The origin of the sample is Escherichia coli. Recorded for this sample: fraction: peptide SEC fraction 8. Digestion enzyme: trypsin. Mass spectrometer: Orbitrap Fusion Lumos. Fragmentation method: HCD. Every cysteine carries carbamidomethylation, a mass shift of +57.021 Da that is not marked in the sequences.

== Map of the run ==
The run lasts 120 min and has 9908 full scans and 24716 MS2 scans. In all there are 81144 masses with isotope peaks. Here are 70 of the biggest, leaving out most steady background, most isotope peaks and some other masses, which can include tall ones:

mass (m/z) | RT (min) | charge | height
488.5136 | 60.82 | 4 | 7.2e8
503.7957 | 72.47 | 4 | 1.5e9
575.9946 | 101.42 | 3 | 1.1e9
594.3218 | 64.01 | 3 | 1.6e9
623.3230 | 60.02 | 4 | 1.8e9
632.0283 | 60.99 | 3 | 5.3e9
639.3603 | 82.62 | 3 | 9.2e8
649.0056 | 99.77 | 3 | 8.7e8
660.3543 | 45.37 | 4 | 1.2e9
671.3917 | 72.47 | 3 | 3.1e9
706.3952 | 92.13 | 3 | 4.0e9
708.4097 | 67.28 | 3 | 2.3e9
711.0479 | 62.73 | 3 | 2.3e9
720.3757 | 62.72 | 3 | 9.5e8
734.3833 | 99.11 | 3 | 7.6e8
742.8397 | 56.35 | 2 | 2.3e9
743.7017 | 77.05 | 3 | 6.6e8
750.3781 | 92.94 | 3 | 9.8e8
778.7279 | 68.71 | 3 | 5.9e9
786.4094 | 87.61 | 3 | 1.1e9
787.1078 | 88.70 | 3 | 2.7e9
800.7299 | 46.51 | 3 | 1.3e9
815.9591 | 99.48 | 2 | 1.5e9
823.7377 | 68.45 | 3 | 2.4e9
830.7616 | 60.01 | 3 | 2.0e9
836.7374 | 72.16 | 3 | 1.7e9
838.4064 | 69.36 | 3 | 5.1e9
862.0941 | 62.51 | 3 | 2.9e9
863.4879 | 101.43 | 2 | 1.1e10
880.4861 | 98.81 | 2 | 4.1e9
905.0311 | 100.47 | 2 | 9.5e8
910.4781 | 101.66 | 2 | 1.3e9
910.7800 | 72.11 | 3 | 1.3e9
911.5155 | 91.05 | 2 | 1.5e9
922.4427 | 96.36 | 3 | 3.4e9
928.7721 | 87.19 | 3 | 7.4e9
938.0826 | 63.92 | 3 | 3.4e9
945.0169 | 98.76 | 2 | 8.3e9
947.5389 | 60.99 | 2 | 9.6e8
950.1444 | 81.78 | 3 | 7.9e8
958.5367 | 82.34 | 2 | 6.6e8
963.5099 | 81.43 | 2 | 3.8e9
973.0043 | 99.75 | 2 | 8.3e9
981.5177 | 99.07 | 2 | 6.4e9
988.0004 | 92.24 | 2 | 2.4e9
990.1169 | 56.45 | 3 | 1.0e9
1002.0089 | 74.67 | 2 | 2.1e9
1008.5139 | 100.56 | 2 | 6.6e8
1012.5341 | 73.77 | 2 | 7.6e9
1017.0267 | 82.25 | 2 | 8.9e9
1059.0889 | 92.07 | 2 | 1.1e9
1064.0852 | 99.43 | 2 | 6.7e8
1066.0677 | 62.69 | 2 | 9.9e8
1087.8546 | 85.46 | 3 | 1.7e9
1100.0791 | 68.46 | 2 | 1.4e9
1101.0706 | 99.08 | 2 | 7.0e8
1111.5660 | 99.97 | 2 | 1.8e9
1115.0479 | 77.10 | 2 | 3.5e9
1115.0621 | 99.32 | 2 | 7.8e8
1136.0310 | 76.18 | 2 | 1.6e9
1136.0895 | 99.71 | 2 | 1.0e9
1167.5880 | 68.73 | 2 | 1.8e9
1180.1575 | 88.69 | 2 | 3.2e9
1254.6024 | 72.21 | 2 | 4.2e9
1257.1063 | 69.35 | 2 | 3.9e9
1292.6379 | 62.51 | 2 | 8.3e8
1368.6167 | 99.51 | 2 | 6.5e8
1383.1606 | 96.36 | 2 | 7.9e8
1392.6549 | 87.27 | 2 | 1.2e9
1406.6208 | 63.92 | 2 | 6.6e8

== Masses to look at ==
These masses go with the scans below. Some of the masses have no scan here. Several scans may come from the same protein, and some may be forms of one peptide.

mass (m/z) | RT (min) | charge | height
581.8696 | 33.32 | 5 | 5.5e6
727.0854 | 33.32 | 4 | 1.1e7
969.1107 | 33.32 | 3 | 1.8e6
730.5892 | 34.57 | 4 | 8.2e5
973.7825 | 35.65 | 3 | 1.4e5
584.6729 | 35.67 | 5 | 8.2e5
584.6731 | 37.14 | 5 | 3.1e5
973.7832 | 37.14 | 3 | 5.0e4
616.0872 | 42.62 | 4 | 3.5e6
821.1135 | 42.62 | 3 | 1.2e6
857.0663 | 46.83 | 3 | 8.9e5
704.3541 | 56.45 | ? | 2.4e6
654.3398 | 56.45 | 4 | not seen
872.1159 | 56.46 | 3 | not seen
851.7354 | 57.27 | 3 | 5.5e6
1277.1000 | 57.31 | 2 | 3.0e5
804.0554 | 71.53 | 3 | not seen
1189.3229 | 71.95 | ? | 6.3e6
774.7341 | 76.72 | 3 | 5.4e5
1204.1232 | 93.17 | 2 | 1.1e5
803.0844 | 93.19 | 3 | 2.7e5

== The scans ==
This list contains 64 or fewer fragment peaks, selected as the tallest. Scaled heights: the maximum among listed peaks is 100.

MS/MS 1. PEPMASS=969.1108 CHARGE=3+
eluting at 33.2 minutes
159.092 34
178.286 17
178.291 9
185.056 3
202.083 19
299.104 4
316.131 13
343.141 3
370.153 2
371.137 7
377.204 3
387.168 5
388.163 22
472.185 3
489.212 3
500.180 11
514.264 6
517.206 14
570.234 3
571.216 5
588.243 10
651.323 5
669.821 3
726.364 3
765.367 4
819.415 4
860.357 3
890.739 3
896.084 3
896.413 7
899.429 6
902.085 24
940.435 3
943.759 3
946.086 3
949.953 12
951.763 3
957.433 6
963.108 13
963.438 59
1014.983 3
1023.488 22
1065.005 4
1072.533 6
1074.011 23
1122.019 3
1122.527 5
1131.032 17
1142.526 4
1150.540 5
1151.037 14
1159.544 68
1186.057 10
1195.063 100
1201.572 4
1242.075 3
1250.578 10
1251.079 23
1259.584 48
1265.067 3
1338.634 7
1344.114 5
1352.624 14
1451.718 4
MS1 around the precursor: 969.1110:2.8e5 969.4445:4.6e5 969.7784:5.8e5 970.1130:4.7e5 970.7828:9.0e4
Best candidate: SNWEAGNTFTCSVLHEGLHNHHTEK (high, 99%)
Marked peaks: 1195.063: y21++; 1159.544: y20++; 963.438: precursor-NH3+++; 1259.584: y22++; 159.092: Imm-W; 902.085: y23+++; 1074.011: y18++; 1251.079: y22-NH3++; 388.163: b3; 1023.488: y17++; 202.083: b2; 1131.032: y19++; 1151.037: y20-NH3++; 517.206: b4; 1352.624: y23++; 963.108: precursor-H2O+++; 316.131: internal WE; 949.953: y16++; 500.180: b4-NH3; 1186.057: y21-H2O++; 1250.578: y22-H2O++; 588.243: b5; 371.137: b3-NH3; 1338.634: y11; 899.429: y15++; 514.264: y4; 1072.533: y9; 571.216: b5-NH3; 387.168: internal WEA; 1150.540: y20-H2O++; 1122.527: y19-NH3++; 1344.114: y23-NH3++; 651.323: y5; 1451.718: y12; 819.415: y14++; 1201.572: y10; 765.367: y6; 1065.005: y18-H2O++; 570.234: b5-H2O; 1122.019: y19-H2O++; 860.357: b8; 669.821: y11++; 377.204: y3; 185.056: b2-NH3; 726.364: y12++; 1265.067: b22++; 1014.983: y17-NH3++; 489.212: a4; 370.153: b3-H2O

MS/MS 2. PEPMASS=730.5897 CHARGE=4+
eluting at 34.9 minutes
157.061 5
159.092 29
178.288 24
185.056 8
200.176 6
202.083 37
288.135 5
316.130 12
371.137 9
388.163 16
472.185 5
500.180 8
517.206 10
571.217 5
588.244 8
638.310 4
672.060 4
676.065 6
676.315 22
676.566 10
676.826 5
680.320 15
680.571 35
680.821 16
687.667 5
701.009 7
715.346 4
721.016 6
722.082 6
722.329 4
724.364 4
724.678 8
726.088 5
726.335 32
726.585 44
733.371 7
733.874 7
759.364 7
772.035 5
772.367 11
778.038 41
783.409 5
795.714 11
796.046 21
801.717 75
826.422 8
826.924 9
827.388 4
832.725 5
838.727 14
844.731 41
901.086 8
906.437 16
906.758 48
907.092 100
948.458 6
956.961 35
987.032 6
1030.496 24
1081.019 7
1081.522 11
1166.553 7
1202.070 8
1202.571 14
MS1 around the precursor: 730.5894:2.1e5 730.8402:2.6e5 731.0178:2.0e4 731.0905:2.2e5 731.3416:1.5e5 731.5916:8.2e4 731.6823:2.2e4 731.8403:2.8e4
Best candidate: SNWEAGNTFTCSVLHEGLHNHHTE[Methyl]K (very low, 20%); or SNWEAGNTFTCSVLHE[Methyl]GLHNHHTEK (very low, 15%)
These differ only in where the modification sits.
Marked peaks under the best match: 907.092: y23+++ isotope; 801.717: y21+++; 906.758: y23+++; 726.585: precursor-NH3++++ isotope; 778.038: y20+++; 844.731: y22+++; 202.083: b2; 956.961: y16++; 680.571: y23++++ isotope; 726.335: precursor-NH3++++; 159.092: Imm-W; 1030.496: y17++; 906.437: y15++; 680.821: y23++++ 2nd isotope; 388.163: b3; 680.320: y23++++; 1202.571: y21++ isotope; 316.130: internal WE; 1081.522: y18++ isotope; 517.206: b4; 826.924: y14++ isotope; 371.137: b3-NH3; 500.180: b4-NH3; 185.056: b2-NH3; 588.244: b5; 826.422: y14++; 1202.070: y21++; 733.874: y12++ isotope; 733.371: y12++; 1166.553: y20++; 1081.019: y18++; 721.016: y18+++; 288.135: internal WE-CO; 676.826: y11++; 571.217: b5-NH3; 726.088: precursor-H2O++++; 724.364: y12-H2O++; 638.310: y16+++

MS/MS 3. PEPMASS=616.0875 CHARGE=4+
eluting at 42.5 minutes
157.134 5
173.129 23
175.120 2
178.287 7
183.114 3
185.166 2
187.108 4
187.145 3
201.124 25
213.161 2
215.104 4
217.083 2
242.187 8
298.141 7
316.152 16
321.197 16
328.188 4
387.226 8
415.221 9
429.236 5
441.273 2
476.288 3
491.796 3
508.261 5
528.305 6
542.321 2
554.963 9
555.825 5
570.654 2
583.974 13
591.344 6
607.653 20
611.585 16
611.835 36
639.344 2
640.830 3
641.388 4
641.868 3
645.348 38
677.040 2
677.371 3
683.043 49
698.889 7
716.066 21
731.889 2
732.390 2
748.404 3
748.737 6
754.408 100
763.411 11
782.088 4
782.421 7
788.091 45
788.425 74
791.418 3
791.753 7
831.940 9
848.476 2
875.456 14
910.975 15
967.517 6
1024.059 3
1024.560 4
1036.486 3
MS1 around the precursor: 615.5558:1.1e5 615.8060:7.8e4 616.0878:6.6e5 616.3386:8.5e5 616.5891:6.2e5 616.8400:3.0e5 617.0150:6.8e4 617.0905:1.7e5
Best candidate: VTDVLLASHENTAQIIDARPAAR (high, 99%)
Marked peaks: 754.408: y21+++; 788.425: y22+++ isotope; 683.043: y19+++; 788.091: y22+++; 645.348: y18+++; 611.835: precursor-NH3++++; 201.124: b2; 173.129: a2; 716.066: y20+++; 607.653: y17+++; 316.152: b3; 321.197: y6++; 611.585: precursor-H2O++++; 910.975: b17++; 875.456: y16++; 583.974: y16+++; 763.411: y14++; 831.940: y15++; 554.963: y15+++; 415.221: b4; 387.226: a4; 298.141: b3-H2O; 698.889: y13++; 591.344: y11++; 967.517: y18++; 528.305: b5; 555.825: y10++; 429.236: internal TDVL; 328.188: internal DVL; 641.388: b6; 187.108: internal DV-CO; 215.104: internal DV; 1024.560: y19++ isotope; 641.868: y12++; 183.114: b2-H2O; 640.830: b12++; 491.796: y9++; 1024.059: y19++; 175.120: y1; 185.166: internal VL-CO; 217.083: internal TD; 213.161: internal VL; 441.273: internal DVLL

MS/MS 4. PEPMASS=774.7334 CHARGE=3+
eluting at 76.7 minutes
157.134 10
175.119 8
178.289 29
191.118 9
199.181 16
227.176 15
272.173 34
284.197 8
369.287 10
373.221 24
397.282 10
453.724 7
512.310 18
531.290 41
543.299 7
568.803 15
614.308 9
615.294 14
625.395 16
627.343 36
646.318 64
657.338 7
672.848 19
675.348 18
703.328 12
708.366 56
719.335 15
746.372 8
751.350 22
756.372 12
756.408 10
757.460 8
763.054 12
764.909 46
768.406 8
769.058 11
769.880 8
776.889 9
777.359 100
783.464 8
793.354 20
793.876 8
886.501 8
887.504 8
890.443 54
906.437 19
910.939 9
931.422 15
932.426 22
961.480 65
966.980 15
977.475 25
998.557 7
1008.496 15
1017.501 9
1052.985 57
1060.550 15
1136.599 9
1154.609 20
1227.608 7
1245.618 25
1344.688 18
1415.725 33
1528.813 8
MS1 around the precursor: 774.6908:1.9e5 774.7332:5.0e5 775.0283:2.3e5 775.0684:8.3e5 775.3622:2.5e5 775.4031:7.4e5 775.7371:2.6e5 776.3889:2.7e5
Best candidate: not identified

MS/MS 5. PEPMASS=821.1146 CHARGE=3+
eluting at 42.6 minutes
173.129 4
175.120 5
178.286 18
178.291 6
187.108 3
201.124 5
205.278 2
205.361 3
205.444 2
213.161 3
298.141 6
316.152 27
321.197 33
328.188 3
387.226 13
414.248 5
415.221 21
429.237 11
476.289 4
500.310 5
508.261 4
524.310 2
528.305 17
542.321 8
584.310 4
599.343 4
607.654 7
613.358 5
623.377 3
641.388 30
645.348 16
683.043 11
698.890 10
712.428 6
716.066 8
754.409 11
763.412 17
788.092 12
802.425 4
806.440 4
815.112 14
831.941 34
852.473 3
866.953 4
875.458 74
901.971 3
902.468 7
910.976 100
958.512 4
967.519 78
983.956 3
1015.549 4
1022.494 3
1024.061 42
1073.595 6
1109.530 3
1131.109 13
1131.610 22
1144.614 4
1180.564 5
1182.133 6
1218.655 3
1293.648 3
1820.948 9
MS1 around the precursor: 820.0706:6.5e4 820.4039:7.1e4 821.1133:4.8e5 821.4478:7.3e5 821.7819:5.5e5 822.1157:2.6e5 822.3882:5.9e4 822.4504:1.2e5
Same neutral mass as scan 3, in a different charge state and at about the same time. Shared peaks include scan 3's y13++, y14++, y15++, y16++, y18++, y19++, y20+++ and y22+++.
Best candidate: VTDVLLASHENTAQIIDARPAAR (high, 99%)
Marked peaks: 910.976: b17++; 967.519: y18++; 875.458: y16++; 1024.061: y19++; 831.941: y15++; 321.197: y6++; 641.388: b6; 316.152: b3; 1131.610: y21++ isotope; 415.221: b4; 763.412: y14++; 528.305: b5; 815.112: precursor-H2O+++; 1131.109: y21++; 387.226: a4; 788.092: y22+++; 429.237: internal TDVL; 754.409: y14-H2O++; 698.890: y13++; 1820.948: b17; 716.066: y20+++; 902.468: b17-NH3++; 298.141: b3-H2O; 1073.595: y20++; 712.428: b7; 414.248: y4; 201.124: b2; 175.120: y1; 500.310: a5; 958.512: y18-H2O++; 173.129: a2; 1015.549: b19-H2O++; 328.188: internal DVL; 901.971: b17-H2O++; 213.161: internal VL; 852.473: y8-NH3; 623.377: b6-H2O

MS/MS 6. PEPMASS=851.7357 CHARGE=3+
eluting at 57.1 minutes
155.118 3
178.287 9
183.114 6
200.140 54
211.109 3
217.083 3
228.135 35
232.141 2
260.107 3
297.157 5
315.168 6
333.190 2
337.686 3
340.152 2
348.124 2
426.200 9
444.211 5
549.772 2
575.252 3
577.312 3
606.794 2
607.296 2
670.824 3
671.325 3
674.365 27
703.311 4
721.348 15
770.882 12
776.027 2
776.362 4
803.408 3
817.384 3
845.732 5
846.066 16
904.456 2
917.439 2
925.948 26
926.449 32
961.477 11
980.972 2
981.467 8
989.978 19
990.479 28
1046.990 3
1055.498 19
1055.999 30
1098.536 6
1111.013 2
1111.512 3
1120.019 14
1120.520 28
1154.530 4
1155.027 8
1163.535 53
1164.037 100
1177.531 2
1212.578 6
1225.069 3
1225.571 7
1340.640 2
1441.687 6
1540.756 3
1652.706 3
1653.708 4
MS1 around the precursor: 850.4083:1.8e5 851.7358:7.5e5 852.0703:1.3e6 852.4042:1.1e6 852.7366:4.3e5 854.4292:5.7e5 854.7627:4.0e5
Best candidate: NLSEMQFYVTQNHGTEPPFTGR (high, 99%)
Marked peaks: 1164.037: y20++ isotope; 200.140: a2; 1163.535: y20++; 228.135: b2; 926.449: y16++ isotope; 1055.999: y18++ isotope; 990.479: y17++ isotope; 1120.520: y19++ isotope; 674.365: y6; 925.948: y16++; 1055.498: y18++; 989.978: y17++; 846.066: precursor-NH3+++; 721.348: y13++; 1120.019: y19++; 770.882: y14++; 961.477: y9; 426.200: b4-H2O; 1155.027: y20-NH3++; 981.467: y17-NH3++; 1441.687: y13; 1098.536: y10; 1212.578: y11; 315.168: b3; 845.732: precursor-H2O+++; 444.211: b4; 297.157: b3-H2O; 776.362: y20+++ isotope; 703.311: b6; 1154.530: y20-H2O++; 211.109: b2-NH3; 575.252: b5; 803.408: y7; 1111.512: y19-NH3++; 671.325: y12++ isotope; 217.083: internal SE; 670.824: y12++; 337.686: y6++; 1540.756: y14; 577.312: y5; 260.107: internal MQ; 1046.990: y18-NH3++; 1340.640: y12; 607.296: y11++ isotope; 232.141: y2; 606.794: y11++; 980.972: y17-H2O++; 333.190: y3; 776.027: y20+++; 348.124: internal SEM; 904.456: y8; 917.439: y16-NH3++; 1111.013: b19++; 549.772: y10++

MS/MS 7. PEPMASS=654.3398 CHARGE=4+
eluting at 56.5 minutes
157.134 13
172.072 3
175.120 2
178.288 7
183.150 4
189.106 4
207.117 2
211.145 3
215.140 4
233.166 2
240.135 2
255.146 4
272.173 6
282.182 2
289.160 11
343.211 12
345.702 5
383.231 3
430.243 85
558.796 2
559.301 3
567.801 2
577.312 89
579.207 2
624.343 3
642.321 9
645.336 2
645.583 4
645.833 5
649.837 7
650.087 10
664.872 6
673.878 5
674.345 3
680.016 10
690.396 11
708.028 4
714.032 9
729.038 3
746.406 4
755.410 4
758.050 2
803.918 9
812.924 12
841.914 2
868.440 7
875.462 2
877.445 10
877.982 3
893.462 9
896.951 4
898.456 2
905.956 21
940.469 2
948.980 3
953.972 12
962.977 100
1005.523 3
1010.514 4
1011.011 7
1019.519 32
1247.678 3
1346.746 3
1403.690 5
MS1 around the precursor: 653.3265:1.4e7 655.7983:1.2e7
Best candidate: ELGVNQDKHLIVYDEGNLFSAPR (high, 99%)
Marked peaks: 962.977: b17++; 577.312: y5; 430.243: y4; 1019.519: b18++; 905.956: b16++; 953.972: b17-H2O++; 343.211: y3; 812.924: b14++; 690.396: y6; 289.160: y5++; 650.087: precursor-NH3++++; 680.016: b18+++; 877.445: b15++; 803.918: b14-H2O++; 642.321: b17+++; 649.837: precursor-H2O++++; 1011.011: b18-NH3++; 868.440: b15-H2O++; 272.173: y2; 664.872: b12-H2O++; 673.878: b12++; 345.702: y6++; 215.140: a2; 1010.514: b18-H2O++; 255.146: y2-NH3; 755.410: b13++; 896.951: b16-H2O++; 746.406: b13-H2O++; 1247.678: b11; 1346.746: b12; 624.343: b11++; 172.072: internal GN; 559.301: y5-H2O; 729.038: b19+++; 758.050: b20+++; 558.796: b10-H2O++; 175.120: y1; 567.801: b10++

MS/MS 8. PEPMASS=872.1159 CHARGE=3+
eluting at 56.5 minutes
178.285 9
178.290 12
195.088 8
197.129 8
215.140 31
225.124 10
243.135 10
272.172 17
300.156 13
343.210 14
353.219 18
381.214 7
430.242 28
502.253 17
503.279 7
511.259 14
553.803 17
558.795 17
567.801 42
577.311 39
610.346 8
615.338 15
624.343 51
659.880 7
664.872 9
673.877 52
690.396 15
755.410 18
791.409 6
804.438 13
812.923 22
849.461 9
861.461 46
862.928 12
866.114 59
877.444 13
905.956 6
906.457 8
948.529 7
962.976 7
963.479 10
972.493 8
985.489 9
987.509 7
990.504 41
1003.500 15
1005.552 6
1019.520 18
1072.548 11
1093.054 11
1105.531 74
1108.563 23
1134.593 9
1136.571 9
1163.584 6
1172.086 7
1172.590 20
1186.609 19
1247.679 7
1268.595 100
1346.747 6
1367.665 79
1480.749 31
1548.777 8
The same neutral mass as scan 7, at another charge and at about the same time. Recurring here: that scan's b16++, b17++, b18++, y2, y3, y4, y5 and y6.
Best candidate: ELGVNQDKHLIVYDEGNLFSAPR (high, 99%)
Marked peaks: 1268.595: y11; 1367.665: y12; 1105.531: y10; 866.114: precursor-H2O+++; 673.877: b12++; 624.343: b11++; 861.461: y8; 567.801: b10++; 990.504: y9; 577.311: y5; 1480.749: y13; 215.140: a2; 430.242: y4; 1108.563: y19++; 812.923: b14++; 1172.590: b21++ isotope; 1186.609: y21++; 1019.520: b18++; 755.410: b13++; 558.795: b10-H2O++; 272.172: y2; 502.253: b9-H2O++; 1003.500: b9-H2O; 690.396: y6; 615.338: b11-H2O++; 343.210: y3; 511.259: b9++; 300.156: b3; 877.444: b15++; 804.438: y7; 1093.054: b19++; 225.124: b2-H2O; 963.479: b17++ isotope; 243.135: b2; 664.872: b12-H2O++; 1136.571: b20++; 1134.593: b10; 972.493: y9-H2O; 906.457: b16++ isotope; 1172.086: b21++; 381.214: b4-H2O; 987.509: y17++; 1247.679: b11; 962.976: b17++; 1163.584: b21-NH3++; 791.409: y21+++; 1346.747: b12; 905.956: b16++

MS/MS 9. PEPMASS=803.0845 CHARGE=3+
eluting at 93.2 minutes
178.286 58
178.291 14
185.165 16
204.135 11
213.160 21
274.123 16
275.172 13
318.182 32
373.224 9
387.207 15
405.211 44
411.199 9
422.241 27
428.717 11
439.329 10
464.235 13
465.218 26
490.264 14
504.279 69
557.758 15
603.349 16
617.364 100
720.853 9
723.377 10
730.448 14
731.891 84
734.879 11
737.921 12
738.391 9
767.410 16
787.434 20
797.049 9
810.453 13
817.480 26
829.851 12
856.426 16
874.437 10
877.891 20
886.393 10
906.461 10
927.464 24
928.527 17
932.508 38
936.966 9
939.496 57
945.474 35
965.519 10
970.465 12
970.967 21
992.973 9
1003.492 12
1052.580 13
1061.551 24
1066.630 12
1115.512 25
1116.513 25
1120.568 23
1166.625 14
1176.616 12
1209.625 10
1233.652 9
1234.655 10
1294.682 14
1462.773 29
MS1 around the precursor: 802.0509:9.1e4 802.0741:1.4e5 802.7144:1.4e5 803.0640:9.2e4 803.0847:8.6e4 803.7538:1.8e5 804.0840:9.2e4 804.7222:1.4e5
Best candidate: LCLVTDATAPAGANIEQFIFAGK (high, 99%)
Marked peaks: 731.891: y14++; 939.496: y8; 405.211: y4-NH3; 945.474: b9; 1462.773: y14; 422.241: y4; 927.464: b9-H2O; 274.123: b2; 856.426: b8-H2O; 767.410: y15++; 387.207: b3; 1294.682: y12; 1166.625: y10; 1052.580: y9; 810.453: y7; 275.172: y3; 204.135: y2; 723.377: y14-NH3++; 874.437: b8; 411.199: internal PAGAN

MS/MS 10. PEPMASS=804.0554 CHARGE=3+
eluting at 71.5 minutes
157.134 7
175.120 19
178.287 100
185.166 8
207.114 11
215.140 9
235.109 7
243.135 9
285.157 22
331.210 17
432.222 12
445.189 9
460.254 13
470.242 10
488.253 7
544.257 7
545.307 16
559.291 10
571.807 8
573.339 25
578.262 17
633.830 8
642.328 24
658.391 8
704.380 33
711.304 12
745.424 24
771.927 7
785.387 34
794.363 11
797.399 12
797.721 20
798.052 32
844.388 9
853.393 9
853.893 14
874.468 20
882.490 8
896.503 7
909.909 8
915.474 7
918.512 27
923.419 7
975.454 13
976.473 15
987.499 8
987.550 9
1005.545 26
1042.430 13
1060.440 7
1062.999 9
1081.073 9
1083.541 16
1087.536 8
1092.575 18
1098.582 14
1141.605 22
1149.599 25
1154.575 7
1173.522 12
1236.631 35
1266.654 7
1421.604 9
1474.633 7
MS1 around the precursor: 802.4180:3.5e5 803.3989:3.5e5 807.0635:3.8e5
Best candidate: NGLCVDENGTLSGSSLTMIEGVR isolated at M+1 (high, 99%)
Marked peaks: 1236.631: y12; 704.380: y6; 798.052: precursor-NH3+++; 918.512: y8; 1005.545: y9; 573.339: y5; 1149.599: y11; 285.157: b3; 797.721: precursor-H2O+++; 175.120: y1; 1092.575: y10; 331.210: y3; 460.254: y4; 1042.430: b10-H2O; 1173.522: b11; 445.189: b4; 1062.999: y20++; 544.257: b5; 1060.440: b10

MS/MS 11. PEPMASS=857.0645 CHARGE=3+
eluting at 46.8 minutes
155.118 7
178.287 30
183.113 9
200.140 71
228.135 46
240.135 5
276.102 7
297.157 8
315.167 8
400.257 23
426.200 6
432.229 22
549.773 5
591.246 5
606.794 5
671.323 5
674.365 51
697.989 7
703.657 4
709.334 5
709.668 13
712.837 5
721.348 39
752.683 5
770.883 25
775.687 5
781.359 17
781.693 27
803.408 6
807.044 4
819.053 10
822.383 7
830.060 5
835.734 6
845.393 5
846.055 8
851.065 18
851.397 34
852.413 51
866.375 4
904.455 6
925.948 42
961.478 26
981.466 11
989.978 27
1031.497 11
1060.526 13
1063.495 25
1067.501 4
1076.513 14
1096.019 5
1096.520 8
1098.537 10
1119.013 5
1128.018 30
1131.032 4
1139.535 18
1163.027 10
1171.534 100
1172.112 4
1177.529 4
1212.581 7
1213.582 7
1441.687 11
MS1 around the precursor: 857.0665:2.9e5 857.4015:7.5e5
Compared with scan 6, the neutral mass is about 15.99 Da heavier. Recurring here: that scan's y10++, y11, y11++, y13, y13++, y14++, y16++ and y17++. Moved by the same mass, divided by the ion's charge: that scan's b5 to 591.246, b19++ to 1119.013, y18++ to 1063.495, y19++ to 1128.018, y20++ to 1171.534.
Best candidate: NLSEM[Oxidation]QFYVTQNHGTEPPFTGR (high, 99%)
Marked peaks: 1171.534: y20++; 200.140: a2; 852.413: y15++; 674.365: y6; 228.135: b2; 925.948: y16++; 721.348: y13++; 851.397: precursor-NH3+++; 1128.018: y19++; 989.978: y17++; 781.693: y20+++ isotope; 961.478: y9; 1063.495: y18++; 770.883: y14++; 1139.535: y20-CH4SO++; 851.065: precursor-H2O+++; 781.359: y20+++; 981.466: y17-NH3++; 1031.497: y18-CH4SO++; 1441.687: y13; 1098.537: y10; 819.053: y21+++; 1163.027: y20-NH3++; 1096.520: y19-CH4SO++ isotope; 315.167: b3; 297.157: b3-H2O; 1213.582: y11 isotope; 1212.581: y11; 276.102: internal M[Oxidation]Q; 426.200: b4-H2O; 904.455: y8; 803.408: y7; 835.734: precursor-CH4SO+++; 549.773: y10++; 712.837: y13-NH3++; 1119.013: b19++; 606.794: y11++; 591.246: b5; 1096.019: y19-CH4SO++; 866.375: b7

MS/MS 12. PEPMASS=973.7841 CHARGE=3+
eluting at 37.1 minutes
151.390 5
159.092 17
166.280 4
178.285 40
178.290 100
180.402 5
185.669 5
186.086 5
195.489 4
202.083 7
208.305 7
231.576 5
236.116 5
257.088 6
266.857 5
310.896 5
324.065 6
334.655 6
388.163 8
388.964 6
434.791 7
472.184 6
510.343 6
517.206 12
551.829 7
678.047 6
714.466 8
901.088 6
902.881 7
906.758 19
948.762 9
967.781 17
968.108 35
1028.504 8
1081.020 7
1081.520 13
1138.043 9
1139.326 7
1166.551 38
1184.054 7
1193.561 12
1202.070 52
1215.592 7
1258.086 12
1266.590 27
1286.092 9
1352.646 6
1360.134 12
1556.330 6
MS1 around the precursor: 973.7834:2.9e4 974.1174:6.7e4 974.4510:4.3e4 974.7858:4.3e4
Best candidate: SNWEAGNTFTCSVLHEGLHNHHTE[Methyl]K (very low, 20%); or SNWEAGNTFTCSVLHE[Methyl]GLHNHHTEK (very low, 15%)
These differ only in where the modification sits.
Marked peaks under the best match: 1202.070: y21++; 1166.551: y20++; 968.108: precursor-NH3+++; 1266.590: y22++; 906.758: y23+++; 967.781: precursor-H2O+++; 159.092: Imm-W; 1081.520: y18++ isotope; 517.206: b4; 1258.086: y22-NH3++; 1193.561: y21-NH3++; 1138.043: y19++; 388.163: b3; 1215.592: y10; 1081.020: y18++; 202.083: b2; 1352.646: y11

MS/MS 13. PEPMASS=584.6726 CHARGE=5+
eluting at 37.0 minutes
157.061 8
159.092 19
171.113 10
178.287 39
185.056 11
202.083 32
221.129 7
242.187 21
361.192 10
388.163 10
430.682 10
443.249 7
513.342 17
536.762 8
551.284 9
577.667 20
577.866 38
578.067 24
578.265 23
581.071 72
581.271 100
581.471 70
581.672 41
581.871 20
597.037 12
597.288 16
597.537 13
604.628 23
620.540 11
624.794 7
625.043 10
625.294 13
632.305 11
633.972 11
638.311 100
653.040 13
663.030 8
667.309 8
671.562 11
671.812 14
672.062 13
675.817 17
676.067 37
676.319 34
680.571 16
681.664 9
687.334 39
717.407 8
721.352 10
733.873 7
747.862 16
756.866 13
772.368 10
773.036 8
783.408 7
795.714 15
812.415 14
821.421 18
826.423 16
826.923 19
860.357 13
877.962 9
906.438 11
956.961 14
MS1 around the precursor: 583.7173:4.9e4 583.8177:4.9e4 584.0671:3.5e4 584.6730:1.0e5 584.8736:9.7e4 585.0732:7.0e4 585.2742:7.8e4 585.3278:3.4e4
Best candidate: SNWEAGNTFTCSVLHE[Methyl]GLHNHHTEK (very low, 20%); or SNWEAGNTFTCSVLHEGLHNHHTE[Methyl]K (very low, 15%)
These differ only in where the modification sits.
Marked peaks under the best match: 581.271: precursor-NH3^5; 638.311: y16+++; 581.071: precursor-H2O^5; 581.471: precursor-NH3^5 isotope; 581.672: precursor-NH3^5 2nd isotope; 687.334: y17+++; 202.083: b2; 604.628: y15+++; 581.871: precursor-NH3^5 3rd isotope; 159.092: Imm-W; 826.923: y14++ isotope; 826.423: y14++; 956.961: y16++; 860.357: b8; 906.438: y15++; 185.056: b2-NH3; 388.163: b3; 551.284: y14+++

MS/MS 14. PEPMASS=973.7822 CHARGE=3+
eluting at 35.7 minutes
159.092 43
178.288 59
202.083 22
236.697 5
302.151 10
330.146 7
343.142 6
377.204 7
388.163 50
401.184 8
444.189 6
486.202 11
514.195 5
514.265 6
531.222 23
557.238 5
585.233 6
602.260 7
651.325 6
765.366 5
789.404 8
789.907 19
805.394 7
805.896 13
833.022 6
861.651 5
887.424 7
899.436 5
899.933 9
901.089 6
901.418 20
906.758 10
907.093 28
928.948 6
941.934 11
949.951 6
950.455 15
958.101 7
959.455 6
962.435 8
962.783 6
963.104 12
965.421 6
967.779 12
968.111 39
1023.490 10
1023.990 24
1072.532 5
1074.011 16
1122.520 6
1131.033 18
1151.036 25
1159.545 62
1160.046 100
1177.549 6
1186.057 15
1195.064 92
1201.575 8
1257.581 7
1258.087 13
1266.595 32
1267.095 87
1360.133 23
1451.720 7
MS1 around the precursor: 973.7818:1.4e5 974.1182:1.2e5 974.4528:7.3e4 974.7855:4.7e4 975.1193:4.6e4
Compared with scan 1, the neutral mass is about 14.01 Da heavier. The peaks in common include that scan's y12, y15++, y16++, y17++, y18++, y19++, y20++ and y21++. Shifted by that mass, divided by the ion's charge: that scan's b4 to 531.222, b5 to 602.260, y22++ to 1266.595, y23+++ to 906.758.
Best candidate: SNWE[Methyl]AGNTFTCSVLHEGLHNHHTEK (fairly high, 90%)
Marked peaks: 1160.046: y20++ isotope; 1195.064: y21++; 1267.095: y22++ isotope; 1159.545: y20++; 388.163: b3; 159.092: Imm-W; 968.111: precursor-NH3+++; 1266.595: y22++; 907.093: y23+++ isotope; 1151.036: y20-NH3++; 1023.990: y17++ isotope; 531.222: b4; 202.083: b2; 1131.033: y19++; 1074.011: y18++; 1186.057: y21-H2O++; 1258.087: y22-NH3++; 967.779: precursor-H2O+++; 1023.490: y17++; 906.758: y23+++; 302.151: internal WE[Methyl]-CO; 899.933: y15++ isotope; 1201.575: y10; 401.184: internal WE[Methyl]A; 1451.720: y12; 330.146: internal WE[Methyl]; 602.260: b5; 377.204: y3; 1257.581: y22-H2O++; 1122.520: y19-NH3++; 949.951: y16++; 651.325: y5; 444.189: internal NWE[Methyl]; 585.233: b5-NH3; 514.265: y4; 1072.532: y9; 899.436: y15++; 514.195: b4-NH3; 765.366: y6

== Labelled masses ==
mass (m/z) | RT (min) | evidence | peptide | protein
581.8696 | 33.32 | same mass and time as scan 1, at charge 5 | SNWEAGNTFTCSVLHEGLHNHHTEK | -
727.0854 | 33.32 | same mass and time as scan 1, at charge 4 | SNWEAGNTFTCSVLHEGLHNHHTEK | -
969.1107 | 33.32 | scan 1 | SNWEAGNTFTCSVLHEGLHNHHTEK | -
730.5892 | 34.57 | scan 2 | SNWEAGNTFTCSVLHEGLHNHHTE[Methyl]K (only a guess) | -
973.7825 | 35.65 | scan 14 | SNWE[Methyl]AGNTFTCSVLHEGLHNHHTEK | -
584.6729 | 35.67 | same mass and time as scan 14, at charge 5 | SNWE[Methyl]AGNTFTCSVLHEGLHNHHTEK | -
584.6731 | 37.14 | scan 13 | SNWEAGNTFTCSVLHE[Methyl]GLHNHHTEK (only a guess) | -
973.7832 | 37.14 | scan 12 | SNWEAGNTFTCSVLHEGLHNHHTE[Methyl]K (only a guess) | -
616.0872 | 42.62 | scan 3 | VTDVLLASHENTAQIIDARPAAR | sseA
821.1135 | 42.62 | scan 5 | VTDVLLASHENTAQIIDARPAAR | sseA
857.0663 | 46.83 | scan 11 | NLSEM[Oxidation]QFYVTQNHGTEPPFTGR | msrB
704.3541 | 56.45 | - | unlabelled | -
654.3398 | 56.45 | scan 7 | ELGVNQDKHLIVYDEGNLFSAPR | sseA
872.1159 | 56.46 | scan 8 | ELGVNQDKHLIVYDEGNLFSAPR | sseA
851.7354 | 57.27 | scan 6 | NLSEMQFYVTQNHGTEPPFTGR | msrB
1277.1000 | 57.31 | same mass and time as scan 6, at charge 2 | NLSEMQFYVTQNHGTEPPFTGR | msrB
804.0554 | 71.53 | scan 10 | NGLCVDENGTLSGSSLTMIEGVR isolated at M+1 | nagA
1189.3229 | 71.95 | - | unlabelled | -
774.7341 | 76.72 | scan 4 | unlabelled | -
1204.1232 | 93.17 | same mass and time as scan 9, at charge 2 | LCLVTDATAPAGANIEQFIFAGK | nagA
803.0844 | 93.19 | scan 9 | LCLVTDATAPAGANIEQFIFAGK | nagA

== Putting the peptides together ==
- Scans 3, 5, 7 and 8: 2 peptides of 3-mercaptopyruvate sulfurtransferase (sseA, P58388). These scans cover residues 81-103 and 157-179 of its 281 residues.
- Scans 9 and 10: 2 peptides of N-acetylglucosamine-6-phosphate deacetylase (nagA, P0AF19). These scans cover residues 268-290 and 296-318 of its 382 residues.